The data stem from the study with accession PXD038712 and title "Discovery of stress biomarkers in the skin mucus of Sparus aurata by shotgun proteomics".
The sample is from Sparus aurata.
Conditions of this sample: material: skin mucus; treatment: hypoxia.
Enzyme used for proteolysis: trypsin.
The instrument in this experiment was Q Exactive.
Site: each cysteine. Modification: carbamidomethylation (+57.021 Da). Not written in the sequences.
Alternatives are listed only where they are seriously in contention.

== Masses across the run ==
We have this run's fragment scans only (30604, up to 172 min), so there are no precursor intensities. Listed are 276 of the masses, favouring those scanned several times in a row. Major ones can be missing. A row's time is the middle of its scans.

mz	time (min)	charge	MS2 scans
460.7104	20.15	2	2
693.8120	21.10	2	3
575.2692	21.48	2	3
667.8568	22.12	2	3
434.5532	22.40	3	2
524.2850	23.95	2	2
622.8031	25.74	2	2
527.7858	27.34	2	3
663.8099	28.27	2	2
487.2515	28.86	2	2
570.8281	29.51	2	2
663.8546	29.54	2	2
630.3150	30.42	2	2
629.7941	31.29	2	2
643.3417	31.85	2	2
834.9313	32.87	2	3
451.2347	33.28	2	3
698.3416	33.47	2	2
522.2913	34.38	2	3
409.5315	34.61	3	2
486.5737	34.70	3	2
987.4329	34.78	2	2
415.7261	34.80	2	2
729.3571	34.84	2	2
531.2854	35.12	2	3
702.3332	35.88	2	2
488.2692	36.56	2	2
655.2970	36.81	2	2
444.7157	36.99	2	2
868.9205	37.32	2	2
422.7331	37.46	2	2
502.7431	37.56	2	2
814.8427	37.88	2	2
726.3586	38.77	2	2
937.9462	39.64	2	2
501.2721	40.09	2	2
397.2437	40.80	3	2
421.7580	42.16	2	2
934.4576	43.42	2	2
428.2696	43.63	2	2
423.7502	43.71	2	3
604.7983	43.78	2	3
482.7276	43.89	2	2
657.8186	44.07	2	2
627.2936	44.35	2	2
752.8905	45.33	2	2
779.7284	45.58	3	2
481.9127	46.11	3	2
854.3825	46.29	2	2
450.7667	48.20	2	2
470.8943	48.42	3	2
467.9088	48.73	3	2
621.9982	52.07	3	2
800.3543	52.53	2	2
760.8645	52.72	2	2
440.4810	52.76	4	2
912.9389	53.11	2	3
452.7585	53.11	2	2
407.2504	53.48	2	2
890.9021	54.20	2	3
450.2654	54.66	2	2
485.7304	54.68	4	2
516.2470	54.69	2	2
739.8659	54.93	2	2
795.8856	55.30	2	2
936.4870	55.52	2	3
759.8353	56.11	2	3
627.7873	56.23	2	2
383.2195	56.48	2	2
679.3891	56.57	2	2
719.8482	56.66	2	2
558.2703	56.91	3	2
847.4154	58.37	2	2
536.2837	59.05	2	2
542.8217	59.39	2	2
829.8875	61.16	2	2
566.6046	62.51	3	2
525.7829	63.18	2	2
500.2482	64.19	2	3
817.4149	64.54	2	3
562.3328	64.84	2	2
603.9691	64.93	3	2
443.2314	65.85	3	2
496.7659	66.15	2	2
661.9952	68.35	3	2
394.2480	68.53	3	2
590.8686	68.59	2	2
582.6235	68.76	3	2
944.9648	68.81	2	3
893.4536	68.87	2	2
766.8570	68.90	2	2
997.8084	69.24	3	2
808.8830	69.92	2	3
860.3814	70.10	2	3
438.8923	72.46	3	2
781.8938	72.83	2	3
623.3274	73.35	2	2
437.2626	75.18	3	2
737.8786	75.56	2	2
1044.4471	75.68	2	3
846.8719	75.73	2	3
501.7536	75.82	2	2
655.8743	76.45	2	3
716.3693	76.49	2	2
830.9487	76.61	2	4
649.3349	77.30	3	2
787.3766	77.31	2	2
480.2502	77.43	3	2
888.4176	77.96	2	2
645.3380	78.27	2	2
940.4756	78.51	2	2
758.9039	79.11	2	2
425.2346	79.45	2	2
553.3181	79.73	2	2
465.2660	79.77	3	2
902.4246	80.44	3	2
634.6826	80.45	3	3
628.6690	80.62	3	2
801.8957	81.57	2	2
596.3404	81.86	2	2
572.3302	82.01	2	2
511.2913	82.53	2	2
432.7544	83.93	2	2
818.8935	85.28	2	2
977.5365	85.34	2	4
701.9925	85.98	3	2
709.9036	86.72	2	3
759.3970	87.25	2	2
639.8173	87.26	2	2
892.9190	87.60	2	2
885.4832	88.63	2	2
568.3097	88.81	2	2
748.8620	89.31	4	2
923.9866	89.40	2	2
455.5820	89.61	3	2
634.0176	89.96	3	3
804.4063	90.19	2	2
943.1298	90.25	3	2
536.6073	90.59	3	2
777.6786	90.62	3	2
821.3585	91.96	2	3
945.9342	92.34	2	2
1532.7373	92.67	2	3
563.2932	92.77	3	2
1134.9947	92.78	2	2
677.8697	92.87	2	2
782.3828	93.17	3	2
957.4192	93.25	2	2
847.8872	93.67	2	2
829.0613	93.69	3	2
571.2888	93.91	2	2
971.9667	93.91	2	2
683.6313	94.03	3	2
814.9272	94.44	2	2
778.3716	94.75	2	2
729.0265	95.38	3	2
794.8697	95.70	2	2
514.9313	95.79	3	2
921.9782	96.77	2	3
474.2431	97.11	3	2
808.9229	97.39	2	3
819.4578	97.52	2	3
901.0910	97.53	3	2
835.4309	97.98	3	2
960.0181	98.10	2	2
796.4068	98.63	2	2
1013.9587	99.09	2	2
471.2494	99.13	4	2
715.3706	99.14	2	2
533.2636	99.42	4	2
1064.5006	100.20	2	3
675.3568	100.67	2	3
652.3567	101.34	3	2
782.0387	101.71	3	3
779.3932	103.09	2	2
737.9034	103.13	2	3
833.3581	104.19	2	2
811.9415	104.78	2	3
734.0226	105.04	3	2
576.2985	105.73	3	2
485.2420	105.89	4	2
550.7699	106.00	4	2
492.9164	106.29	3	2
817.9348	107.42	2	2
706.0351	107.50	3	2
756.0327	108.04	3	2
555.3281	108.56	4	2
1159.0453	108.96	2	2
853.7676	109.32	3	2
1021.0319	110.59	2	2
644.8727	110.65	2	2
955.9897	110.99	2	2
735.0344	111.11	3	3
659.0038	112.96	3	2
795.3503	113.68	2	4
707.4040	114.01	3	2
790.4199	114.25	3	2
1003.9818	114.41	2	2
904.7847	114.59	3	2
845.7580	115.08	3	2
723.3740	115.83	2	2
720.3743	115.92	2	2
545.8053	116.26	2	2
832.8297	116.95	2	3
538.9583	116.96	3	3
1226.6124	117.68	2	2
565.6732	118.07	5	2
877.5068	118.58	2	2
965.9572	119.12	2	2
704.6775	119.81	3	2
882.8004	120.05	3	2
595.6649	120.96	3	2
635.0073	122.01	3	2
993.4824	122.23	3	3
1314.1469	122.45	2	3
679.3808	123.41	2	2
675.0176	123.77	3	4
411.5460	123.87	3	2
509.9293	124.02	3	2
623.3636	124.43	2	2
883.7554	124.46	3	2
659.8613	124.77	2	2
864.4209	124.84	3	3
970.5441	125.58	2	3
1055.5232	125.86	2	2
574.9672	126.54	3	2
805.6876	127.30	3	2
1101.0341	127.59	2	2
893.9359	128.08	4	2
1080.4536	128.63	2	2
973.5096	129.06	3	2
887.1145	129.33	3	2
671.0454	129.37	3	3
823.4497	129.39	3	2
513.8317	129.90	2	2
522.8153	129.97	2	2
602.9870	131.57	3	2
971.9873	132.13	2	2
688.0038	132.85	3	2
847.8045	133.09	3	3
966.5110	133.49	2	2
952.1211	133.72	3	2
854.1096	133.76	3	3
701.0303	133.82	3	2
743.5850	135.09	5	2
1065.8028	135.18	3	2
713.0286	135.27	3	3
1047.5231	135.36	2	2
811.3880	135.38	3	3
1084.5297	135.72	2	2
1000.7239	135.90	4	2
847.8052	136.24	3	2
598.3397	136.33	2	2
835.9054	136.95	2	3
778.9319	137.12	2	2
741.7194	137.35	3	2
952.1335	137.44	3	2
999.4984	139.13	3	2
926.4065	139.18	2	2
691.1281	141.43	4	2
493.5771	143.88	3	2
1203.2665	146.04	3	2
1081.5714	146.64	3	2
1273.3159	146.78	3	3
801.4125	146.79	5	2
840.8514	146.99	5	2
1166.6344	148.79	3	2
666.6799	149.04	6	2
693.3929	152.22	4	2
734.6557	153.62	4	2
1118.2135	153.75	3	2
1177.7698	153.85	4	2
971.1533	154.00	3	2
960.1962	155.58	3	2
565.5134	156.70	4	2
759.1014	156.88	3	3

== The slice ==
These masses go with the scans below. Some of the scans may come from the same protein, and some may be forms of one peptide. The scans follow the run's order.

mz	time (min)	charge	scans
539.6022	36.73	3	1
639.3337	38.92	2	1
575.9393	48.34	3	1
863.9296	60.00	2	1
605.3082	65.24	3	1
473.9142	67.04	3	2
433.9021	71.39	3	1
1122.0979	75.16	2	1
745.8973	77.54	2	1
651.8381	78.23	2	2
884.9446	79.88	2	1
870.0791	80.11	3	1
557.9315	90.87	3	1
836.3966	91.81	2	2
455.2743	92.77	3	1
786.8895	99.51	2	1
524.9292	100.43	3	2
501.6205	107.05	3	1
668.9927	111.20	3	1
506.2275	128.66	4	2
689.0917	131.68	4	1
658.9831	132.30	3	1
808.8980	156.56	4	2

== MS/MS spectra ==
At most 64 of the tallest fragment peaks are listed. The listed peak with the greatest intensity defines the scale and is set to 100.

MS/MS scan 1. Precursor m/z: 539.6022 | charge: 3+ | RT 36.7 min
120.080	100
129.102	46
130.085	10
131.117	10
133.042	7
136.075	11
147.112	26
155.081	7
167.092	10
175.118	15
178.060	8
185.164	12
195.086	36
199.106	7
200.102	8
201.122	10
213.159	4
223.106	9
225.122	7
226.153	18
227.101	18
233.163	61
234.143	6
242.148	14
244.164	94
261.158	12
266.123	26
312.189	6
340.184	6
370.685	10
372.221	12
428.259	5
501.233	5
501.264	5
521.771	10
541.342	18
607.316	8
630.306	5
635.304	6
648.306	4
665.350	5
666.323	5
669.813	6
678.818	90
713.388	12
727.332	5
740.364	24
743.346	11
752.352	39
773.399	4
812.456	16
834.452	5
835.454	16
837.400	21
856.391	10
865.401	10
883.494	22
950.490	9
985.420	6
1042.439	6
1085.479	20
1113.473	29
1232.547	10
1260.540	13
Top candidate: LFSQREPEEEGAPK [near certain, 99%]
From: Cohesin subunit SA (STAG2, A0A671YXC6)
Ion assignments: 120.080 = imm F; 129.102 = y(1)-H2O; 130.085 = y(1)-NH3; 147.112 = y(1); 199.106 = internal EP-CO; 226.153 = y(2)-H2O; 227.101 = internal EP; 233.163 = a(2); 244.164 = y(2); 261.158 = b(2); 372.221 = y(4); 501.264 = y(5); 630.306 = y(6); 635.304 = y(11)++; 669.813 = y(12)-H2O++; 678.818 = y(12)++; 727.332 = b(13)-NH3++; 743.346 = y(13)-H2O++; 752.352 = y(13)++; 856.391 = y(8)

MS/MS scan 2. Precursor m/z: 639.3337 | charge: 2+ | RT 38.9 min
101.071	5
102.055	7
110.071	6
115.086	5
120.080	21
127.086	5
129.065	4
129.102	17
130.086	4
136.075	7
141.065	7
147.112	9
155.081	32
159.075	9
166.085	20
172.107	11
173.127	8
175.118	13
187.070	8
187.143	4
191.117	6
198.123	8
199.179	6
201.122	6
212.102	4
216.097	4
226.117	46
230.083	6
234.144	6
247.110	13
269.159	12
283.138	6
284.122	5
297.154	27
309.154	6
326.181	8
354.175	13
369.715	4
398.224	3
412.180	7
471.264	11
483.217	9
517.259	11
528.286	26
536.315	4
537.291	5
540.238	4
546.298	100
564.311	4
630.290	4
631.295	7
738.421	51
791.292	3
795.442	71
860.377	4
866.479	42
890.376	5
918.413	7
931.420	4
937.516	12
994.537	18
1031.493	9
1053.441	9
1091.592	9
Top candidate: GEPGAAGPLGPAGAR [near certain, 99%]
From: Collagen, type I, alpha 1a (col1a1a, A0A671YMN4)
Ion assignments: 101.071 = internal GA-CO; 102.055 = imm E; 127.086 = internal PG-CO; 129.065 = internal GA; 155.081 = internal PG; 159.075 = a(2); 175.118 = y(1); 187.070 = b(2); 226.117 = internal PGA; 283.138 = internal GPAG; 284.122 = b(3); 297.154 = internal PGAA; 354.175 = internal PGAAG; 369.715 = y(8)++; 398.224 = y(9)++; 412.180 = b(5); 471.264 = y(5); 483.217 = b(6); 528.286 = y(6); 540.238 = b(7); 546.298 = y(13)++; 738.421 = y(8); 795.442 = y(9); 866.479 = y(10); 937.516 = y(11); 994.537 = y(12); 1091.592 = y(13)

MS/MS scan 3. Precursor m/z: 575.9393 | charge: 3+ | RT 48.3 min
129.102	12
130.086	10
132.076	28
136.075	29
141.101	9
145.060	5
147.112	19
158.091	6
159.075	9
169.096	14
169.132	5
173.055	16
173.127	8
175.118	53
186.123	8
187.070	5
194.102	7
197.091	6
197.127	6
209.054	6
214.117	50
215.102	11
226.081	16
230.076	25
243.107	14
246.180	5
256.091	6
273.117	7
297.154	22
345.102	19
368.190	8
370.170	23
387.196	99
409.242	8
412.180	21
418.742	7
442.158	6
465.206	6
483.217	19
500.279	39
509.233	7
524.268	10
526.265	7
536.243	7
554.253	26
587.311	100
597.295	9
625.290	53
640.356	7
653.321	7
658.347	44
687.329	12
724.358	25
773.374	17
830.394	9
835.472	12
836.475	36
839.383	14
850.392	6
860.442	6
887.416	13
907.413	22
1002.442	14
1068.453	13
Top candidate: APAQDAAVDGGDASLPDR [near certain, 99%]
From: Hemopexin (hpxb, A0A671UBA2)
Ion assignments: 141.101 = a(2); 145.060 = internal DG-CO; 158.091 = y(1)-NH3; 159.075 = internal AS; 169.096 = b(2); 173.055 = internal DG; 175.118 = y(1); 187.070 = internal DA; 194.102 = y(3)++; 215.102 = internal VD; 230.076 = internal DGG; 273.117 = y(2)-NH3; 297.154 = internal PAQ; 345.102 = internal DGGD; 368.190 = b(4); 370.170 = y(3)-NH3; 387.196 = y(3); 412.180 = internal PAQD; 465.206 = b(5)-H2O; 483.217 = b(5); 500.279 = y(4); 536.243 = b(6)-H2O; 554.253 = b(6); 587.311 = y(5); 597.295 = a(7); 625.290 = b(7); 658.347 = y(6); 724.358 = b(8); 773.374 = y(7); 830.394 = y(8); 839.383 = b(9); 887.416 = y(9); 1002.442 = y(10); 1068.453 = b(12)

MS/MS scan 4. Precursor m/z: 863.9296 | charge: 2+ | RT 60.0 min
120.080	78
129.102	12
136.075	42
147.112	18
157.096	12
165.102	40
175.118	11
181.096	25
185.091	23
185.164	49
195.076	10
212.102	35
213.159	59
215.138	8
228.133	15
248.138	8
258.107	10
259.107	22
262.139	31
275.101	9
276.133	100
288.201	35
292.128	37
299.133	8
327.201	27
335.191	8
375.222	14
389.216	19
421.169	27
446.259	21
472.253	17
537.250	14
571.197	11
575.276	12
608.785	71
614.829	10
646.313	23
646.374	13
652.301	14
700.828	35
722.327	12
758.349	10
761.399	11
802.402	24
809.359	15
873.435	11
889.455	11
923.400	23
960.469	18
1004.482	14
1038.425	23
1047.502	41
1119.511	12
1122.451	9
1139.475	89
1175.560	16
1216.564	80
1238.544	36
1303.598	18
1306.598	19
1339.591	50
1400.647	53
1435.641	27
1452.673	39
Top candidate: VLNPSPDDQDTVAIDK [near certain, 99%]
From: Catechol-O-methyltransferase domain containing 1 (COMTD1, A0A671WL19)
Ion assignments: 129.102 = y(1)-H2O; 147.112 = y(1); 185.164 = a(2); 213.159 = b(2); 262.139 = y(2); 299.133 = internal NPS; 327.201 = b(3); 375.222 = y(3); 446.259 = y(4); 571.197 = internal PDDQD; 608.785 = y(11)++; 646.374 = y(6); 652.301 = y(12)++; 700.828 = y(13)++; 761.399 = y(7); 889.455 = y(8); 1004.482 = y(9); 1119.511 = y(10); 1216.564 = y(11); 1303.598 = y(12); 1400.647 = y(13)
Apparently also in the isolation window: FQLTVTDNSGQSDSTK (2+, m/z 864.41): 276.133 = b(2); 335.191 = y(3); 389.216 = b(3); 537.250 = y(5); 722.327 = y(7); 809.359 = y(8); 923.400 = y(9); 1038.425 = y(10); 1139.475 = y(11); 1238.544 = y(12); 1339.591 = y(13); 1452.673 = y(14)

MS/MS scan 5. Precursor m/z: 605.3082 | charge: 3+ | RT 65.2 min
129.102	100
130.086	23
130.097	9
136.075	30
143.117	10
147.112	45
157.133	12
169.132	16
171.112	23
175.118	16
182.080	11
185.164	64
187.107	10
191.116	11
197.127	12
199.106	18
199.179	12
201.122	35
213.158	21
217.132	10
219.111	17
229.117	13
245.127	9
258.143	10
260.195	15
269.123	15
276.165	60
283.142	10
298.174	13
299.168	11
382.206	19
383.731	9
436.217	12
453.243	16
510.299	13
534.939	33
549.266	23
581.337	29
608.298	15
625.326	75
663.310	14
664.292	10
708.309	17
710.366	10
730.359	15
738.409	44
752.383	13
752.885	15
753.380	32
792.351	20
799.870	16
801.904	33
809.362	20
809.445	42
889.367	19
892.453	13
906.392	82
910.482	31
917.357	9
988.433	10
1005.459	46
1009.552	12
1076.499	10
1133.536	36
Top candidate: DLKPGNLAVNENCELK [near certain, 99%]
From: mitogen-activated protein kinase (zgc:171775, A0A671U8S3)
Ion assignments: 129.102 = y(1)-H2O; 130.086 = y(1)-NH3; 147.112 = y(1); 201.122 = a(2); 229.117 = b(2); 260.195 = y(2); 269.123 = internal PGN; 299.168 = internal NLA; 382.206 = internal PGNL; 453.243 = internal PGNLA; 549.266 = y(4); 608.298 = b(6)-NH3; 625.326 = b(6); 663.310 = y(5); 738.409 = b(7); 792.351 = y(6); 809.445 = b(8); 889.367 = y(7)-NH3; 906.392 = y(7); 988.433 = y(8)-NH3; 1005.459 = y(8); 1076.499 = y(9)

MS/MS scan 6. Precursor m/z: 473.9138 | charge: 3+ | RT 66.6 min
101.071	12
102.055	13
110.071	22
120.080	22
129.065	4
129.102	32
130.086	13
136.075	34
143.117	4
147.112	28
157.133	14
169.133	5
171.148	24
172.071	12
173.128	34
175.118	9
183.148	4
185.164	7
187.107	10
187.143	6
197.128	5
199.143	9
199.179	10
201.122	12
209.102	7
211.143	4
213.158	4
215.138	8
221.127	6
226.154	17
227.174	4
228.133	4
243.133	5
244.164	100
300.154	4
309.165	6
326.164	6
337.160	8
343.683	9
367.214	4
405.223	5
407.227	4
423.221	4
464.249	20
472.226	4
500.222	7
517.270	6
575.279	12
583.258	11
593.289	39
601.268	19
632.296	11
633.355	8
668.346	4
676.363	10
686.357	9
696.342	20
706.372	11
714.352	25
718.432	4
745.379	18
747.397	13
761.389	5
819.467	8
Top candidate: GAAHYTLIEGYPK [near certain, 99%]
From: Hemopexin (hpxb, A0A671UBA2)
Ion assignments: 101.071 = a(2); 102.055 = imm E; 110.071 = imm H; 129.065 = b(2); 129.102 = y(1)-H2O; 130.086 = y(1)-NH3; 136.075 = imm Y; 147.112 = y(1); 187.143 = internal TL-CO; 197.128 = internal TL-H2O; 199.179 = internal LI-CO; 209.102 = internal AH; 215.138 = internal TL; 226.154 = y(2)-H2O; 227.174 = internal LI; 243.133 = internal IE; 244.164 = y(2); 300.154 = internal IEG; 309.165 = a(4); 337.160 = b(4); 407.227 = y(3); 464.249 = y(4); 472.226 = a(5); 500.222 = b(5); 575.279 = y(5)-H2O; 583.258 = b(6)-H2O; 593.289 = y(5); 601.268 = b(6); 686.357 = a(7); 696.342 = b(7)-H2O; 706.372 = y(6); 714.352 = b(7)

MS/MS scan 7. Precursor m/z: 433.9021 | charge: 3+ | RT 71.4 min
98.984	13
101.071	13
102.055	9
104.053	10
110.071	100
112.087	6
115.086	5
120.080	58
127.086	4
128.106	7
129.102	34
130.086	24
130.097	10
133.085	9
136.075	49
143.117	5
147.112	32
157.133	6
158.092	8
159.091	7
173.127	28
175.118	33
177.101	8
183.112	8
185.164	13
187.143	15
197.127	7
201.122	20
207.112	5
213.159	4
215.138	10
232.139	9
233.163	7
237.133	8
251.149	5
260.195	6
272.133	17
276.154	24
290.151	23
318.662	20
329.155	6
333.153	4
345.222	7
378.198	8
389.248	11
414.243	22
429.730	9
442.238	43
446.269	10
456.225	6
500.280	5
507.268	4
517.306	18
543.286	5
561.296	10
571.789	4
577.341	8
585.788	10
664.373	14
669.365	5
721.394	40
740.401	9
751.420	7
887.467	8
Top candidate: RDGLHGFQITR [near certain, 99%]
From: Hemopexin (hpxb, A0A671UBA2)
Ion assignments: 101.071 = imm Q; 110.071 = imm H; 112.087 = imm R-NH3; 120.080 = imm F; 158.092 = y(1)-NH3; 175.118 = y(1); 187.143 = internal IT-CO; 197.127 = internal IT-H2O; 215.138 = internal IT; 251.149 = internal LH; 272.133 = b(2); 290.151 = b(5)++; 318.662 = b(6)++; 329.155 = b(3); 333.153 = internal GFQ; 389.248 = y(3); 414.243 = a(4); 429.730 = y(7)++; 442.238 = b(4); 456.225 = b(8)++; 500.280 = y(4)-NH3; 517.306 = y(4); 664.373 = y(5); 721.394 = y(6)

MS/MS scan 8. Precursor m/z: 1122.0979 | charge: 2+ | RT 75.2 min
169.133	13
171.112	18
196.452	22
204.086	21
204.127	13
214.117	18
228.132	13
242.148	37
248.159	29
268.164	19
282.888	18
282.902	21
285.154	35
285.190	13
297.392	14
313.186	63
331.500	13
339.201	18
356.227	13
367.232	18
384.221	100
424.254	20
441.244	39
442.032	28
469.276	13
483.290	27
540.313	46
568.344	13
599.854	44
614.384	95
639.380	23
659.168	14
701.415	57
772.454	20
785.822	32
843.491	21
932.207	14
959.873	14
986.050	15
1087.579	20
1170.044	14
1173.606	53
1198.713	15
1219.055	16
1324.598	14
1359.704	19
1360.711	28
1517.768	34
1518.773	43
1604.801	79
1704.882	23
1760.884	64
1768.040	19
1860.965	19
Top candidate: AVAAAVGVSGTSVSNEAASPVAVTK [near certain, 99%]
From: Sp1 transcription factor (SP1, A0A671Y697)
Ion assignments: 171.112 = b(2); 214.117 = internal AAA; 228.132 = internal AVG; 242.148 = b(3); 248.159 = y(2); 268.164 = internal PVA; 285.190 = a(4); 313.186 = b(4); 356.227 = a(5); 367.232 = internal PVAV; 384.221 = b(5); 483.290 = b(6); 540.313 = b(7); 614.384 = y(6); 639.380 = b(8); 701.415 = y(7); 772.454 = y(8); 843.491 = y(9); 1173.606 = y(12); 1359.704 = y(14); 1360.711 = y(14) M+1; 1517.768 = y(16); 1518.773 = y(16) M+1; 1604.801 = y(17); 1760.884 = y(19)

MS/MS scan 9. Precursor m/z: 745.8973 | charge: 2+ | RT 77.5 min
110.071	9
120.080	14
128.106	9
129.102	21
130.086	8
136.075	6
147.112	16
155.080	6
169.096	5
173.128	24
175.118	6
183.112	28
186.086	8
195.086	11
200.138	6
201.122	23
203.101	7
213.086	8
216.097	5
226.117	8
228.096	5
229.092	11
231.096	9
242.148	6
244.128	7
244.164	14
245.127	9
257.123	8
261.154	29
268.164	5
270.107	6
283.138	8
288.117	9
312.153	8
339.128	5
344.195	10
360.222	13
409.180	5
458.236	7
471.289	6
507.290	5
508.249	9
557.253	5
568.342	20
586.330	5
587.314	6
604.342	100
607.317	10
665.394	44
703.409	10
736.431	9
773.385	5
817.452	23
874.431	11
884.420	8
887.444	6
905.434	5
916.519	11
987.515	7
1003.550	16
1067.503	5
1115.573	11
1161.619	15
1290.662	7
Top candidate: unassigned
A peptide near this m/z would explain some peaks: GHVDVVSASSAGPANFAPPPVQK (3+, m/z 744.72): 147.112 = y(1); 195.086 = b(2); 409.180 = b(4); 471.289 = y(4); 508.249 = b(5); 568.342 = y(5); 607.317 = b(6); 665.394 = y(6); 736.431 = y(7)

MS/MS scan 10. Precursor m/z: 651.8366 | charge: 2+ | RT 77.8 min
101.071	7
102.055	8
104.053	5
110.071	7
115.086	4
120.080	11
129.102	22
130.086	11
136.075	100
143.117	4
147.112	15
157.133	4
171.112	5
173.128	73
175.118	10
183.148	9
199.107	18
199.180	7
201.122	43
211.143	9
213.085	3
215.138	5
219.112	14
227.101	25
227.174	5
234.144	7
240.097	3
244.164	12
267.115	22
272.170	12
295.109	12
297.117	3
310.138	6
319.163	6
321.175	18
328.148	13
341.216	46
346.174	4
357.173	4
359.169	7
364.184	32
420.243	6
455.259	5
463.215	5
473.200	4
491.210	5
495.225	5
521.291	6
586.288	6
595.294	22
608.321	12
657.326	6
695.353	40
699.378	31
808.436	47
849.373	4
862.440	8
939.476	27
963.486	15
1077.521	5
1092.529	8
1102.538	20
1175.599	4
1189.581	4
Top candidate: SLYMLSSTVSSK [near certain, 99%]
From: Phosphoglucomutase 2 (PGM2, A0A671TY70)
Ion assignments: 104.053 = imm M; 129.102 = y(1)-H2O; 130.086 = y(1)-NH3; 136.075 = imm Y; 147.112 = y(1); 173.128 = a(2); 201.122 = b(2); 234.144 = y(2); 267.115 = internal YM-CO; 295.109 = internal YM; 321.175 = y(3); 346.174 = b(3)-H2O; 364.184 = b(3); 420.243 = y(4); 495.225 = b(4); 521.291 = y(5); 608.321 = y(6); 808.436 = y(8); 939.476 = y(9); 1102.538 = y(10)

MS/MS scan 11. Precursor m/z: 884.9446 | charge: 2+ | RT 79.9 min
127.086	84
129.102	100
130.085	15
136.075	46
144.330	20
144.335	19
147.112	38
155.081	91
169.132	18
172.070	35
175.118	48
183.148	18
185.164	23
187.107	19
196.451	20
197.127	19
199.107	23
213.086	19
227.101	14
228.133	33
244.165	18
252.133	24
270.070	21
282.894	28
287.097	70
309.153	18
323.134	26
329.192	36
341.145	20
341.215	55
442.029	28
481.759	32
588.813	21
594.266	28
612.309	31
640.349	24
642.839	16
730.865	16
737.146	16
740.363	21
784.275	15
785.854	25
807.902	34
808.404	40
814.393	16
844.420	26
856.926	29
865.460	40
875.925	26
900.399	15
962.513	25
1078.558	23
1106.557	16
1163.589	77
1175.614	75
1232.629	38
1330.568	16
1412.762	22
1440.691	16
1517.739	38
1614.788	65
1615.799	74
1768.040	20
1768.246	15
Top candidate: GPPGPMGPPGLAGAPGEPGR [near certain, 99%]
From: Collagen, type I, alpha 1a (col1a1a, A0A671YMN4)
Ion assignments: 127.086 = a(2); 155.081 = b(2); 175.118 = y(1); 252.133 = b(3); 309.153 = b(4); 329.192 = y(3); 341.145 = internal GEPG; 594.266 = b(7); 612.309 = y(6); 730.865 = y(16)++; 740.363 = y(8); 807.902 = y(18)++; 808.404 = y(18)++ M+1; 875.925 = precursor-H2O++; 1078.558 = y(12); 1175.614 = y(13); 1232.629 = y(14); 1440.691 = b(17); 1517.739 = y(17); 1614.788 = y(18); 1615.799 = y(18) M+1

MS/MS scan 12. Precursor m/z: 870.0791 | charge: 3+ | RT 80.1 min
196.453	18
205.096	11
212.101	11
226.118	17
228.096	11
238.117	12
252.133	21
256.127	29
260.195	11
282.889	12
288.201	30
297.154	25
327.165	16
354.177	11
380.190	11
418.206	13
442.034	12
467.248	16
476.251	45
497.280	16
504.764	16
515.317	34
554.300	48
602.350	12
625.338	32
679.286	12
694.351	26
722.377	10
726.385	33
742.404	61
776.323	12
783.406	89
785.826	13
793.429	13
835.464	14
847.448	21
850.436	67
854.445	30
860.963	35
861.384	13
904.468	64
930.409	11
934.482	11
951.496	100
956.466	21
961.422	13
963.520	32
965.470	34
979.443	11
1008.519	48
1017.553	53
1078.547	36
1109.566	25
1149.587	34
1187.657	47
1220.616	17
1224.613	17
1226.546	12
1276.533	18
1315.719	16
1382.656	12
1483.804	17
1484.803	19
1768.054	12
Top candidate: GFTGMQGPPGPAGASGETGPAGTAGPAGPR [very likely, 90%]
From: Collagen, type I, alpha 1a (col1a1a, A0A671YMN4)
Ion assignments: 205.096 = b(2); 226.118 = internal GPA; 238.117 = internal TGP-H2O; 252.133 = internal GPP; 256.127 = internal TGP; 297.154 = internal PAGA; 327.165 = internal TGPA; 380.190 = internal QGPP; 467.248 = y(11)-H2O++; 476.251 = y(11)++; 497.280 = y(5); 504.764 = y(12)++; 554.300 = y(6); 625.338 = y(7); 679.286 = b(7); 726.385 = y(8); 783.406 = y(9); 854.445 = y(10); 930.409 = b(10); 951.496 = y(11); 956.466 = y(23)-H2O++; 965.470 = y(23)++; 1008.519 = y(12); 1109.566 = y(13); 1226.546 = b(14); 1382.656 = y(16)

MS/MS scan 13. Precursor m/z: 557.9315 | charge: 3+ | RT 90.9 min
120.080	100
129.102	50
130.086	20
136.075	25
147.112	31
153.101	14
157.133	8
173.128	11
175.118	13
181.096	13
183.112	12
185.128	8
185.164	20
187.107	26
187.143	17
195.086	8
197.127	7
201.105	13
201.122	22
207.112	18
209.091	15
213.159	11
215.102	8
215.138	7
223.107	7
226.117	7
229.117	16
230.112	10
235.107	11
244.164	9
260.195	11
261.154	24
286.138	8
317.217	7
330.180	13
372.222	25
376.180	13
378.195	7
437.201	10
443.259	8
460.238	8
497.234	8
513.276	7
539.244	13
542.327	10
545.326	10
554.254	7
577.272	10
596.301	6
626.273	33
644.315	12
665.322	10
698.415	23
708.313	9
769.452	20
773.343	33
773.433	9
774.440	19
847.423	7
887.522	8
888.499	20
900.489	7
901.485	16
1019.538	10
Top candidate: EVTQGVDAVFSYDNK [near certain, 99%]
From: Hemopexin (hpxb, A0A671UBA2)
Ion assignments: 120.080 = imm F; 129.102 = y(1)-H2O; 130.086 = y(1)-NH3; 136.075 = imm Y; 147.112 = y(1); 201.122 = a(2); 229.117 = b(2); 261.154 = y(2); 286.138 = internal VDA; 376.180 = y(3); 497.234 = b(5)-H2O; 539.244 = y(4); 596.301 = b(6)-H2O; 626.273 = y(5); 773.343 = y(6)

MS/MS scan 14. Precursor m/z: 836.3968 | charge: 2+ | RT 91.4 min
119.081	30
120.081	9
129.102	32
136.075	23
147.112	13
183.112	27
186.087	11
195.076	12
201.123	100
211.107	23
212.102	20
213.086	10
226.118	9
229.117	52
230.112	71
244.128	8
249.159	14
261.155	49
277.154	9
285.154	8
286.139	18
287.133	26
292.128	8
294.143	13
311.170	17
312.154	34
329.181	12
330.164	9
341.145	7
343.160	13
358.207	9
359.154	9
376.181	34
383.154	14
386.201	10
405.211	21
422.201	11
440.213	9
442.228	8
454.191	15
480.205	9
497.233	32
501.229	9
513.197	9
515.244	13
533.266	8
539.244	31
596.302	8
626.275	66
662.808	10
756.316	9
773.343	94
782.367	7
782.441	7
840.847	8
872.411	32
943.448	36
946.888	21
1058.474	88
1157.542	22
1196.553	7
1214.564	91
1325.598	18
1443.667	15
Same neutral mass as scan 13, in a different charge state. Shared peaks include that scan's b(2), y(1), y(2), y(3), y(4), y(5) and y(6).
Top candidate: EVTQGVDAVFSYDNK [near certain, 99%]
From: Hemopexin (hpxb, A0A671UBA2)
Ion assignments: 120.081 = imm F; 129.102 = y(1)-H2O; 136.075 = imm Y; 147.112 = y(1); 186.087 = internal QG; 201.123 = a(2); 211.107 = b(2)-H2O; 212.102 = internal TQ-H2O; 229.117 = b(2); 230.112 = internal TQ; 244.128 = y(2)-NH3; 261.155 = y(2); 285.154 = internal QGV; 286.139 = internal VDA; 287.133 = internal TQG; 311.170 = internal VTQ-H2O; 312.154 = b(3)-H2O; 329.181 = internal VTQ; 330.164 = b(3); 343.160 = internal GVDA; 359.154 = y(3)-NH3; 376.181 = y(3); 386.201 = internal VTQG; 405.211 = internal AVFS; 440.213 = b(4)-H2O; 497.233 = b(5)-H2O; 513.197 = internal FSYD; 515.244 = b(5); 539.244 = y(4); 596.302 = b(6)-H2O; 626.275 = y(5); 662.808 = y(12)-H2O++; 756.316 = y(6)-NH3; 773.343 = y(6); 782.367 = b(8)-H2O; 872.411 = y(7); 943.448 = y(8); 1058.474 = y(9); 1157.542 = y(10); 1196.553 = y(11)-H2O; 1214.564 = y(11); 1325.598 = y(12)-NH3; 1443.667 = y(13)

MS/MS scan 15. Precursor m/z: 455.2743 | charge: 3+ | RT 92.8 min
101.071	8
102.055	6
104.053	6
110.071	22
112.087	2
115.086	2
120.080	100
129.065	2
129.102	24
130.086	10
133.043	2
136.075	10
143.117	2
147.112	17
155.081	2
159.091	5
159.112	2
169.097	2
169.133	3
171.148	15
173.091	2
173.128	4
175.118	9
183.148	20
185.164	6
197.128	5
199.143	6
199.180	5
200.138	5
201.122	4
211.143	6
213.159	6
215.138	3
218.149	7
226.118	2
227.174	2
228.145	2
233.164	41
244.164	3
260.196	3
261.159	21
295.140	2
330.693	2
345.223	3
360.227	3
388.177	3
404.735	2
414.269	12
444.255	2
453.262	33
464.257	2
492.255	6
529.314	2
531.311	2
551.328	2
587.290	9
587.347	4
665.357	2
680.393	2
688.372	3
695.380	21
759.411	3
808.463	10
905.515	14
Top candidate: FLVVPLGSHPVAK [near certain, 99%]
From: Phosphofurin acidic cluster sorting protein 1 (PACS1, A0A671UT71)
Ion assignments: 110.071 = imm H; 120.080 = imm F; 129.102 = y(1)-H2O; 130.086 = y(1)-NH3; 147.112 = y(1); 159.112 = y(3)++; 169.133 = internal VP-CO; 171.148 = internal VV-CO; 183.148 = internal PL-CO; 185.164 = internal LV-CO; 197.128 = internal VP; 199.143 = internal VV; 200.138 = y(2)-H2O; 201.122 = y(2)-NH3; 211.143 = internal PL; 213.159 = internal LV; 218.149 = y(2); 233.164 = a(2); 261.159 = b(2); 360.227 = b(3); 404.735 = y(8)++; 414.269 = y(4); 444.255 = y(9)-H2O++; 453.262 = y(9)++; 492.255 = internal PLGSH; 551.328 = y(5); 695.380 = y(7); 808.463 = y(8); 905.515 = y(9)

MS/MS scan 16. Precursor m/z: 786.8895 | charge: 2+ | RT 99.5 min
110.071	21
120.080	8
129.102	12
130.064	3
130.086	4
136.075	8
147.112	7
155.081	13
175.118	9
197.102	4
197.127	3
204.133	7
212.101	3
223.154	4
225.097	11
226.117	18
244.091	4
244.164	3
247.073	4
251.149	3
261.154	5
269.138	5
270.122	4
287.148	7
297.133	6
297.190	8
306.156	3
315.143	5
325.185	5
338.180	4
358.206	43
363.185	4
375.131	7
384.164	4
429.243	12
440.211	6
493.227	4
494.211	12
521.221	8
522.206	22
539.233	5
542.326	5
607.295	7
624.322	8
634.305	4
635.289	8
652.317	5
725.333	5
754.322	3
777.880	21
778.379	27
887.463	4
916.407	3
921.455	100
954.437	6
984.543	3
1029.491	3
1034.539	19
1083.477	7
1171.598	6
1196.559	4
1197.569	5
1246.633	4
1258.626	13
Top candidate: QWSHLPVCTAAFR [near certain, 99%]
From: Hemopexin (hpxb, A0A671UBA2)
Ion assignments: 110.071 = imm H; 120.080 = imm F; 175.118 = y(1); 197.102 = internal SH-CO; 197.127 = internal PV; 223.154 = internal HL-CO; 225.097 = internal SH; 251.149 = internal HL; 287.148 = a(2); 297.133 = b(2)-H2O; 315.143 = b(2); 338.180 = internal SHL; 384.164 = b(3)-H2O; 521.221 = b(4)-H2O; 522.206 = b(4)-NH3; 539.233 = b(4); 624.322 = a(5); 634.305 = b(5)-H2O; 635.289 = b(5)-NH3; 652.317 = b(5); 725.333 = y(6); 777.880 = precursor-H2O++; 778.379 = precursor-NH3++; 921.455 = y(8); 1034.539 = y(9); 1171.598 = y(10); 1258.626 = y(11)

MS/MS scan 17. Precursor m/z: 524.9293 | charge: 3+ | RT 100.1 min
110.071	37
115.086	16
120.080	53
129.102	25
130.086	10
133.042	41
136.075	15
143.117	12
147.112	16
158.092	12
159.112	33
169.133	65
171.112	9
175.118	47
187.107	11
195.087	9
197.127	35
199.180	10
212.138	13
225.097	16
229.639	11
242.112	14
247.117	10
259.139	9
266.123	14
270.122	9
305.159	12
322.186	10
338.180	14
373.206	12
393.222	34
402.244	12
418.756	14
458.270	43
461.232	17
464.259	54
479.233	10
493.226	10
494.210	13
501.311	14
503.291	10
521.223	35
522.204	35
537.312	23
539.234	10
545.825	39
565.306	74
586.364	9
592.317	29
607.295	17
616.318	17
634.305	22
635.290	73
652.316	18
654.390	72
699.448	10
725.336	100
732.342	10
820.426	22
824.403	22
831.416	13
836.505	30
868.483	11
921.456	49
Same neutral mass as scan 16, in a different charge state. Shared peaks include scan 16's b(4), b(5), y(1), y(6) and y(8).
Top candidate: QWSHLPVCTAAFR [near certain, 99%]
From: Hemopexin (hpxb, A0A671UBA2)
Ion assignments: 110.071 = imm H; 120.080 = imm F; 133.042 = imm C(cam); 158.092 = y(1)-NH3; 169.133 = internal PV-CO; 175.118 = y(1); 197.127 = internal PV; 225.097 = internal SH; 270.122 = b(4)++; 305.159 = y(2)-NH3; 322.186 = y(2); 338.180 = internal SHL; 393.222 = y(3); 461.232 = y(8)++; 464.259 = y(4); 521.223 = b(4)-H2O; 522.204 = b(4)-NH3; 539.234 = b(4); 565.306 = y(5); 634.305 = b(5)-H2O; 635.290 = b(5)-NH3; 652.316 = b(5); 725.336 = y(6); 732.342 = b(6)-NH3; 824.403 = y(7); 831.416 = b(7)-NH3; 921.456 = y(8)

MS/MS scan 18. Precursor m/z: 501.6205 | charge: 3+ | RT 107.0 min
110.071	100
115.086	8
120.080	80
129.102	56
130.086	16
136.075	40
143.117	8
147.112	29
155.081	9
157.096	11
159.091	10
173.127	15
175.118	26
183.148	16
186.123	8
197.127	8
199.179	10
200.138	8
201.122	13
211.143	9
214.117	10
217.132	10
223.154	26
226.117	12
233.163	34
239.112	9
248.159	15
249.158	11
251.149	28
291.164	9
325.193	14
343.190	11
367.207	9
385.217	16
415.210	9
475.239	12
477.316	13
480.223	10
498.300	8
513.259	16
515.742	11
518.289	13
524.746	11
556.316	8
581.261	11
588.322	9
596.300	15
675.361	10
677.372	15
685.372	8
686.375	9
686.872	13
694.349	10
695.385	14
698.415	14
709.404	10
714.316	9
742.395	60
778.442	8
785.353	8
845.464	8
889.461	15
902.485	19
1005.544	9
Top candidate: LYRPFQSLIHTK [near certain, 99%]
From: mitogen-activated protein kinase (zgc:171775, A0A671U8S3)
Ion assignments: 110.071 = imm H; 120.080 = imm F; 129.102 = y(1)-H2O; 130.086 = y(1)-NH3; 136.075 = imm Y; 147.112 = y(1); 217.132 = b(3)++; 248.159 = y(2); 249.158 = a(2); 367.207 = y(3)-H2O; 385.217 = y(3); 498.300 = y(4); 677.372 = b(5); 686.375 = y(11)-H2O++; 686.872 = y(11)-NH3++; 695.385 = y(11)++; 698.415 = y(6); 1005.544 = b(8)
Apparently also in the isolation window: IFGPIWNR (2+, m/z 501.78): 175.118 = y(1); 475.239 = y(3); 588.322 = y(4); 685.372 = y(5); 742.395 = y(6); 889.461 = y(7)

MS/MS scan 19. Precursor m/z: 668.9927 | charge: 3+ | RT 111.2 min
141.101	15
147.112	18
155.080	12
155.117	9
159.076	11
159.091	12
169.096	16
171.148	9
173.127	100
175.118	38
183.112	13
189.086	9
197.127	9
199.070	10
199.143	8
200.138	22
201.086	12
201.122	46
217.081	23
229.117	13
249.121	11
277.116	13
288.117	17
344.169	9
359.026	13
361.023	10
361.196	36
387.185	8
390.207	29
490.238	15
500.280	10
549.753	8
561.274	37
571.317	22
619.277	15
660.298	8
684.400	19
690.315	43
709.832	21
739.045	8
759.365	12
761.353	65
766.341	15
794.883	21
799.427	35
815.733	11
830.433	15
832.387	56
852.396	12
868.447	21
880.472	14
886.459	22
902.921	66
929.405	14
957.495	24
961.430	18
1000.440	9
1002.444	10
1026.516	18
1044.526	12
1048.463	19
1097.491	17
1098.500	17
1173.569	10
Top candidate: TRLEALDSASEAAEAEWR [near certain, 99%]
From: Clathrin light chain (CLTB, A0A671URV8)
Ion assignments: 159.076 = internal SA; 159.091 = imm W; 175.118 = y(1); 189.086 = internal SE-CO; 199.070 = internal SE-H2O; 201.086 = internal EA; 201.122 = internal LD-CO; 217.081 = internal SE; 229.117 = internal LD; 288.117 = internal ASE; 344.169 = y(2)-NH3; 361.196 = y(2); 387.185 = internal ALDS; 490.238 = y(3); 500.280 = b(4); 561.274 = y(4); 571.317 = b(5); 684.400 = b(6); 690.315 = y(5); 761.353 = y(6); 799.427 = b(7); 832.387 = y(7); 868.447 = b(8)-H2O; 886.459 = b(8); 957.495 = b(9); 961.430 = y(8); 1026.516 = b(10)-H2O; 1044.526 = b(10); 1048.463 = y(9); 1173.569 = b(11)

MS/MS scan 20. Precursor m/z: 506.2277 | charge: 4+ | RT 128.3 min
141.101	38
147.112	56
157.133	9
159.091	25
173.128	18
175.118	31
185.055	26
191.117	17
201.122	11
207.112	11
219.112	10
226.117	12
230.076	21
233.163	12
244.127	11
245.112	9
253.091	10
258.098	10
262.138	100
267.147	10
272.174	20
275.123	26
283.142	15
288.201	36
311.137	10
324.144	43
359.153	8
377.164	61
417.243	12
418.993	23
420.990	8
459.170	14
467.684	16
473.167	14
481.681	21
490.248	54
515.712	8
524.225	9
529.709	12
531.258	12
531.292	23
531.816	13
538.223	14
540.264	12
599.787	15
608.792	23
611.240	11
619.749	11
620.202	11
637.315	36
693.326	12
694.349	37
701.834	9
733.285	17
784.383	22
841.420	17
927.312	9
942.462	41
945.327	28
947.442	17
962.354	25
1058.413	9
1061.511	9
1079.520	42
Top candidate: DNLDDHDHIYFFLDDK [near certain, 99%]
From: Hemopexin (hpxb, A0A671UBA2)
Ion assignments: 147.112 = y(1); 230.076 = b(2); 244.127 = y(2)-H2O; 245.112 = y(2)-NH3; 253.091 = internal DH; 262.138 = y(2); 283.142 = internal YF-CO; 311.137 = internal YF; 359.153 = b(9)+++; 377.164 = y(3); 473.167 = b(8)-NH3++; 481.681 = b(8)++; 490.248 = y(4); 529.709 = b(9)-NH3++; 538.223 = b(9)++; 611.240 = b(10)-NH3++; 619.749 = b(10)++; 637.315 = y(5); 784.383 = y(6); 945.327 = b(8)-NH3; 947.442 = y(7); 962.354 = b(8); 1058.413 = b(9)-NH3

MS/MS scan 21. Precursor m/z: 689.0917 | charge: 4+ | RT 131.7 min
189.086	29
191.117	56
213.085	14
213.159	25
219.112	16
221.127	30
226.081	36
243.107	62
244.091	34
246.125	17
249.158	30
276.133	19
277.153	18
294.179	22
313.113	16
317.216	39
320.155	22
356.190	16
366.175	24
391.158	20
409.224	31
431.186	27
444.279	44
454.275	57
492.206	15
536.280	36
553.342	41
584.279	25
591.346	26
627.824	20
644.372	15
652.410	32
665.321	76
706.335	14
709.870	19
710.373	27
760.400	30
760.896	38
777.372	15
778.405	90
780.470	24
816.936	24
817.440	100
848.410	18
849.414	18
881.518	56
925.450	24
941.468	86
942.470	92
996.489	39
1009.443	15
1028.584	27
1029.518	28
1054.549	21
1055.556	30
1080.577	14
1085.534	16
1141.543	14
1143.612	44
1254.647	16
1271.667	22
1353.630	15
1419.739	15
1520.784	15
Top candidate: AFDLHPPFAVEEQKDPDPEFPTVK [very likely, 90%]
From: Phosphoglucomutase 2 (PGM2, A0A671TY70)
Ion assignments: 191.117 = a(2); 219.112 = b(2); 366.175 = internal DLH; 409.224 = y(7)++; 444.279 = y(4); 584.279 = b(5); 591.346 = y(5); 627.824 = y(11)-H2O++; 817.440 = y(7); 925.450 = b(8); 996.489 = b(9); 1029.518 = y(9); 1085.534 = y(19)++; 1353.630 = b(12)
Apparently also in the isolation window: VLNESYAACLYLENQFK (3+, m/z 688.00): 213.159 = b(2); 294.179 = y(2); 536.280 = y(4); 665.321 = y(5); 706.335 = b(6); 777.372 = b(7); 778.405 = y(6); 848.410 = b(8); 941.468 = y(7); 1054.549 = y(8)

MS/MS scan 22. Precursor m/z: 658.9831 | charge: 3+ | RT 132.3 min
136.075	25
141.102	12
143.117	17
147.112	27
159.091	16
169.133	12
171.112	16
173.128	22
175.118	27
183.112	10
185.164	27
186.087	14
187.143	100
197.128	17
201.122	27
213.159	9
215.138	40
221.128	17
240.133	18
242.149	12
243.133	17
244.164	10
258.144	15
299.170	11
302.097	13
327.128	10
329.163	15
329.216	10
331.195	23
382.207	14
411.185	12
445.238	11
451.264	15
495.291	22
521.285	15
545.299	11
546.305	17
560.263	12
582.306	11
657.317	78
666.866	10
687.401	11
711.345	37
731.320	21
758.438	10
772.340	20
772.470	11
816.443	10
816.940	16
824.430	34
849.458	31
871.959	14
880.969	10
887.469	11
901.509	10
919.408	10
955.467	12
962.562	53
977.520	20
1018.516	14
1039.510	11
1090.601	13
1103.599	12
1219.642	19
Top candidate: SLIHMEIMTFDPDNPSK [near certain, 99%]
From: mitogen-activated protein kinase (zgc:171775, A0A671U8S3)
Ion assignments: 147.112 = y(1); 173.128 = a(2); 183.112 = b(2)-H2O; 201.122 = b(2); 327.128 = internal PDN; 329.163 = y(6)++; 331.195 = y(3); 445.238 = y(4); 451.264 = b(4); 560.263 = y(5); 582.306 = b(5); 657.317 = y(6); 711.345 = b(6); 772.340 = y(7); 824.430 = b(7); 919.408 = y(8); 955.467 = b(8)

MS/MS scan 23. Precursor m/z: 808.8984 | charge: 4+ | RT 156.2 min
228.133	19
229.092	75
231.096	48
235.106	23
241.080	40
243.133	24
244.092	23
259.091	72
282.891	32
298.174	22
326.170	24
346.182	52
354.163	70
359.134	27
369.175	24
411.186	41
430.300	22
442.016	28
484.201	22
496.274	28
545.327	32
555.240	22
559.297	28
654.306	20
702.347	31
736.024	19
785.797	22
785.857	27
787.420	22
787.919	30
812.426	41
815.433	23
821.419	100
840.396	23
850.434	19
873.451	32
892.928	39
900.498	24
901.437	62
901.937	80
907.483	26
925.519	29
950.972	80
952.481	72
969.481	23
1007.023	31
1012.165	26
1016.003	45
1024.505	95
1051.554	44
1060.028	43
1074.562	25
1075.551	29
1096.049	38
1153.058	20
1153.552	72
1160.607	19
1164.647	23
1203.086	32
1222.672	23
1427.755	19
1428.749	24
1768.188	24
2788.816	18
Top candidate: EELGIEGTVDAAFVCPNEHIVHIIQDGNR [very likely, 90%]
From: Hemopexin (hpxb, A0A671UBA2)
Ion assignments: 231.096 = a(2); 241.080 = b(2)-H2O; 243.133 = internal EL; 244.092 = internal NE; 259.091 = b(2); 346.182 = y(3); 354.163 = b(3)-H2O; 411.186 = b(4)-H2O; 702.347 = y(6); 812.426 = y(14)-H2O++; 815.433 = y(7); 821.419 = y(14)++; 892.928 = y(15)-NH3++; 901.437 = y(15)++; 901.937 = y(15)++ M+1; 950.972 = y(16)++; 952.481 = y(8); 1016.003 = y(17)-NH3++; 1024.505 = y(17)++; 1051.554 = y(9); 1060.028 = y(18)++; 1153.058 = y(20)++; 1164.647 = y(10)

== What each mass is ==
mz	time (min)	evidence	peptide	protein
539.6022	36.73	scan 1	LFSQREPEEEGAPK	STAG2
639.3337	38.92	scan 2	GEPGAAGPLGPAGAR	col1a1a
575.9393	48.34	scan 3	APAQDAAVDGGDASLPDR	hpxb
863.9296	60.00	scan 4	VLNPSPDDQDTVAIDK	COMTD1
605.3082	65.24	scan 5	DLKPGNLAVNENCELK	mitogen-activated protein kinase (A0A671U8S3)
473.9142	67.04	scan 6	GAAHYTLIEGYPK	hpxb
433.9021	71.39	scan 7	RDGLHGFQITR	hpxb
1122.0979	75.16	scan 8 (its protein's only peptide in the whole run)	AVAAAVGVSGTSVSNEAASPVAVTK	SP1 (rests on one peptide)
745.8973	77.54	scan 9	unknown	-
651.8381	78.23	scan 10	SLYMLSSTVSSK	PGM2
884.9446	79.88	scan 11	GPPGPMGPPGLAGAPGEPGR	col1a1a
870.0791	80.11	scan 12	GFTGMQGPPGPAGASGETGPAGTAGPAGPR	col1a1a
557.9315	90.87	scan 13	EVTQGVDAVFSYDNK	hpxb
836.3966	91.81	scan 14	EVTQGVDAVFSYDNK	hpxb
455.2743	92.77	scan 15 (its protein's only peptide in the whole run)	FLVVPLGSHPVAK	PACS1 (rests on one peptide)
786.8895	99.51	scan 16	QWSHLPVCTAAFR	hpxb
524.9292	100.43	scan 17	QWSHLPVCTAAFR	hpxb
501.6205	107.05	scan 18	LYRPFQSLIHTK	mitogen-activated protein kinase (A0A671U8S3)
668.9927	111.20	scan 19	TRLEALDSASEAAEAEWR	CLTB
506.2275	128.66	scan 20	DNLDDHDHIYFFLDDK	hpxb
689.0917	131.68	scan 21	AFDLHPPFAVEEQKDPDPEFPTVK	PGM2
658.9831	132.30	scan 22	SLIHMEIMTFDPDNPSK	mitogen-activated protein kinase (A0A671U8S3)
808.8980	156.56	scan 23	EELGIEGTVDAAFVCPNEHIVHIIQDGNR	hpxb

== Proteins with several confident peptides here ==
- Scans 2, 11 and 12: 3 peptides of Collagen, type I, alpha 1a (col1a1a, A0A671YMN4). These scans cover residues 764-778, 977-996 and 1094-1123 of its 1445 residues.
- Scans 3, 6, 7, 13, 14, 16, 17, 20 and 23: 7 peptides of Hemopexin (hpxb, A0A671UBA2). These scans cover residues 22-39, 101-116, 182-194, 277-287, 291-305, 319-331 and 335-363 of its 435 residues.
- Scans 5, 18 and 22: 3 peptides of mitogen-activated protein kinase (zgc:171775, A0A671U8S3). These scans cover residues 61-72, 156-171 and 345-361 of its 364 residues.
- Scans 10 and 21: 2 peptides of Phosphoglucomutase 2 (PGM2, A0A671TY70). These scans cover residues 284-307 and 386-397 of its 628 residues.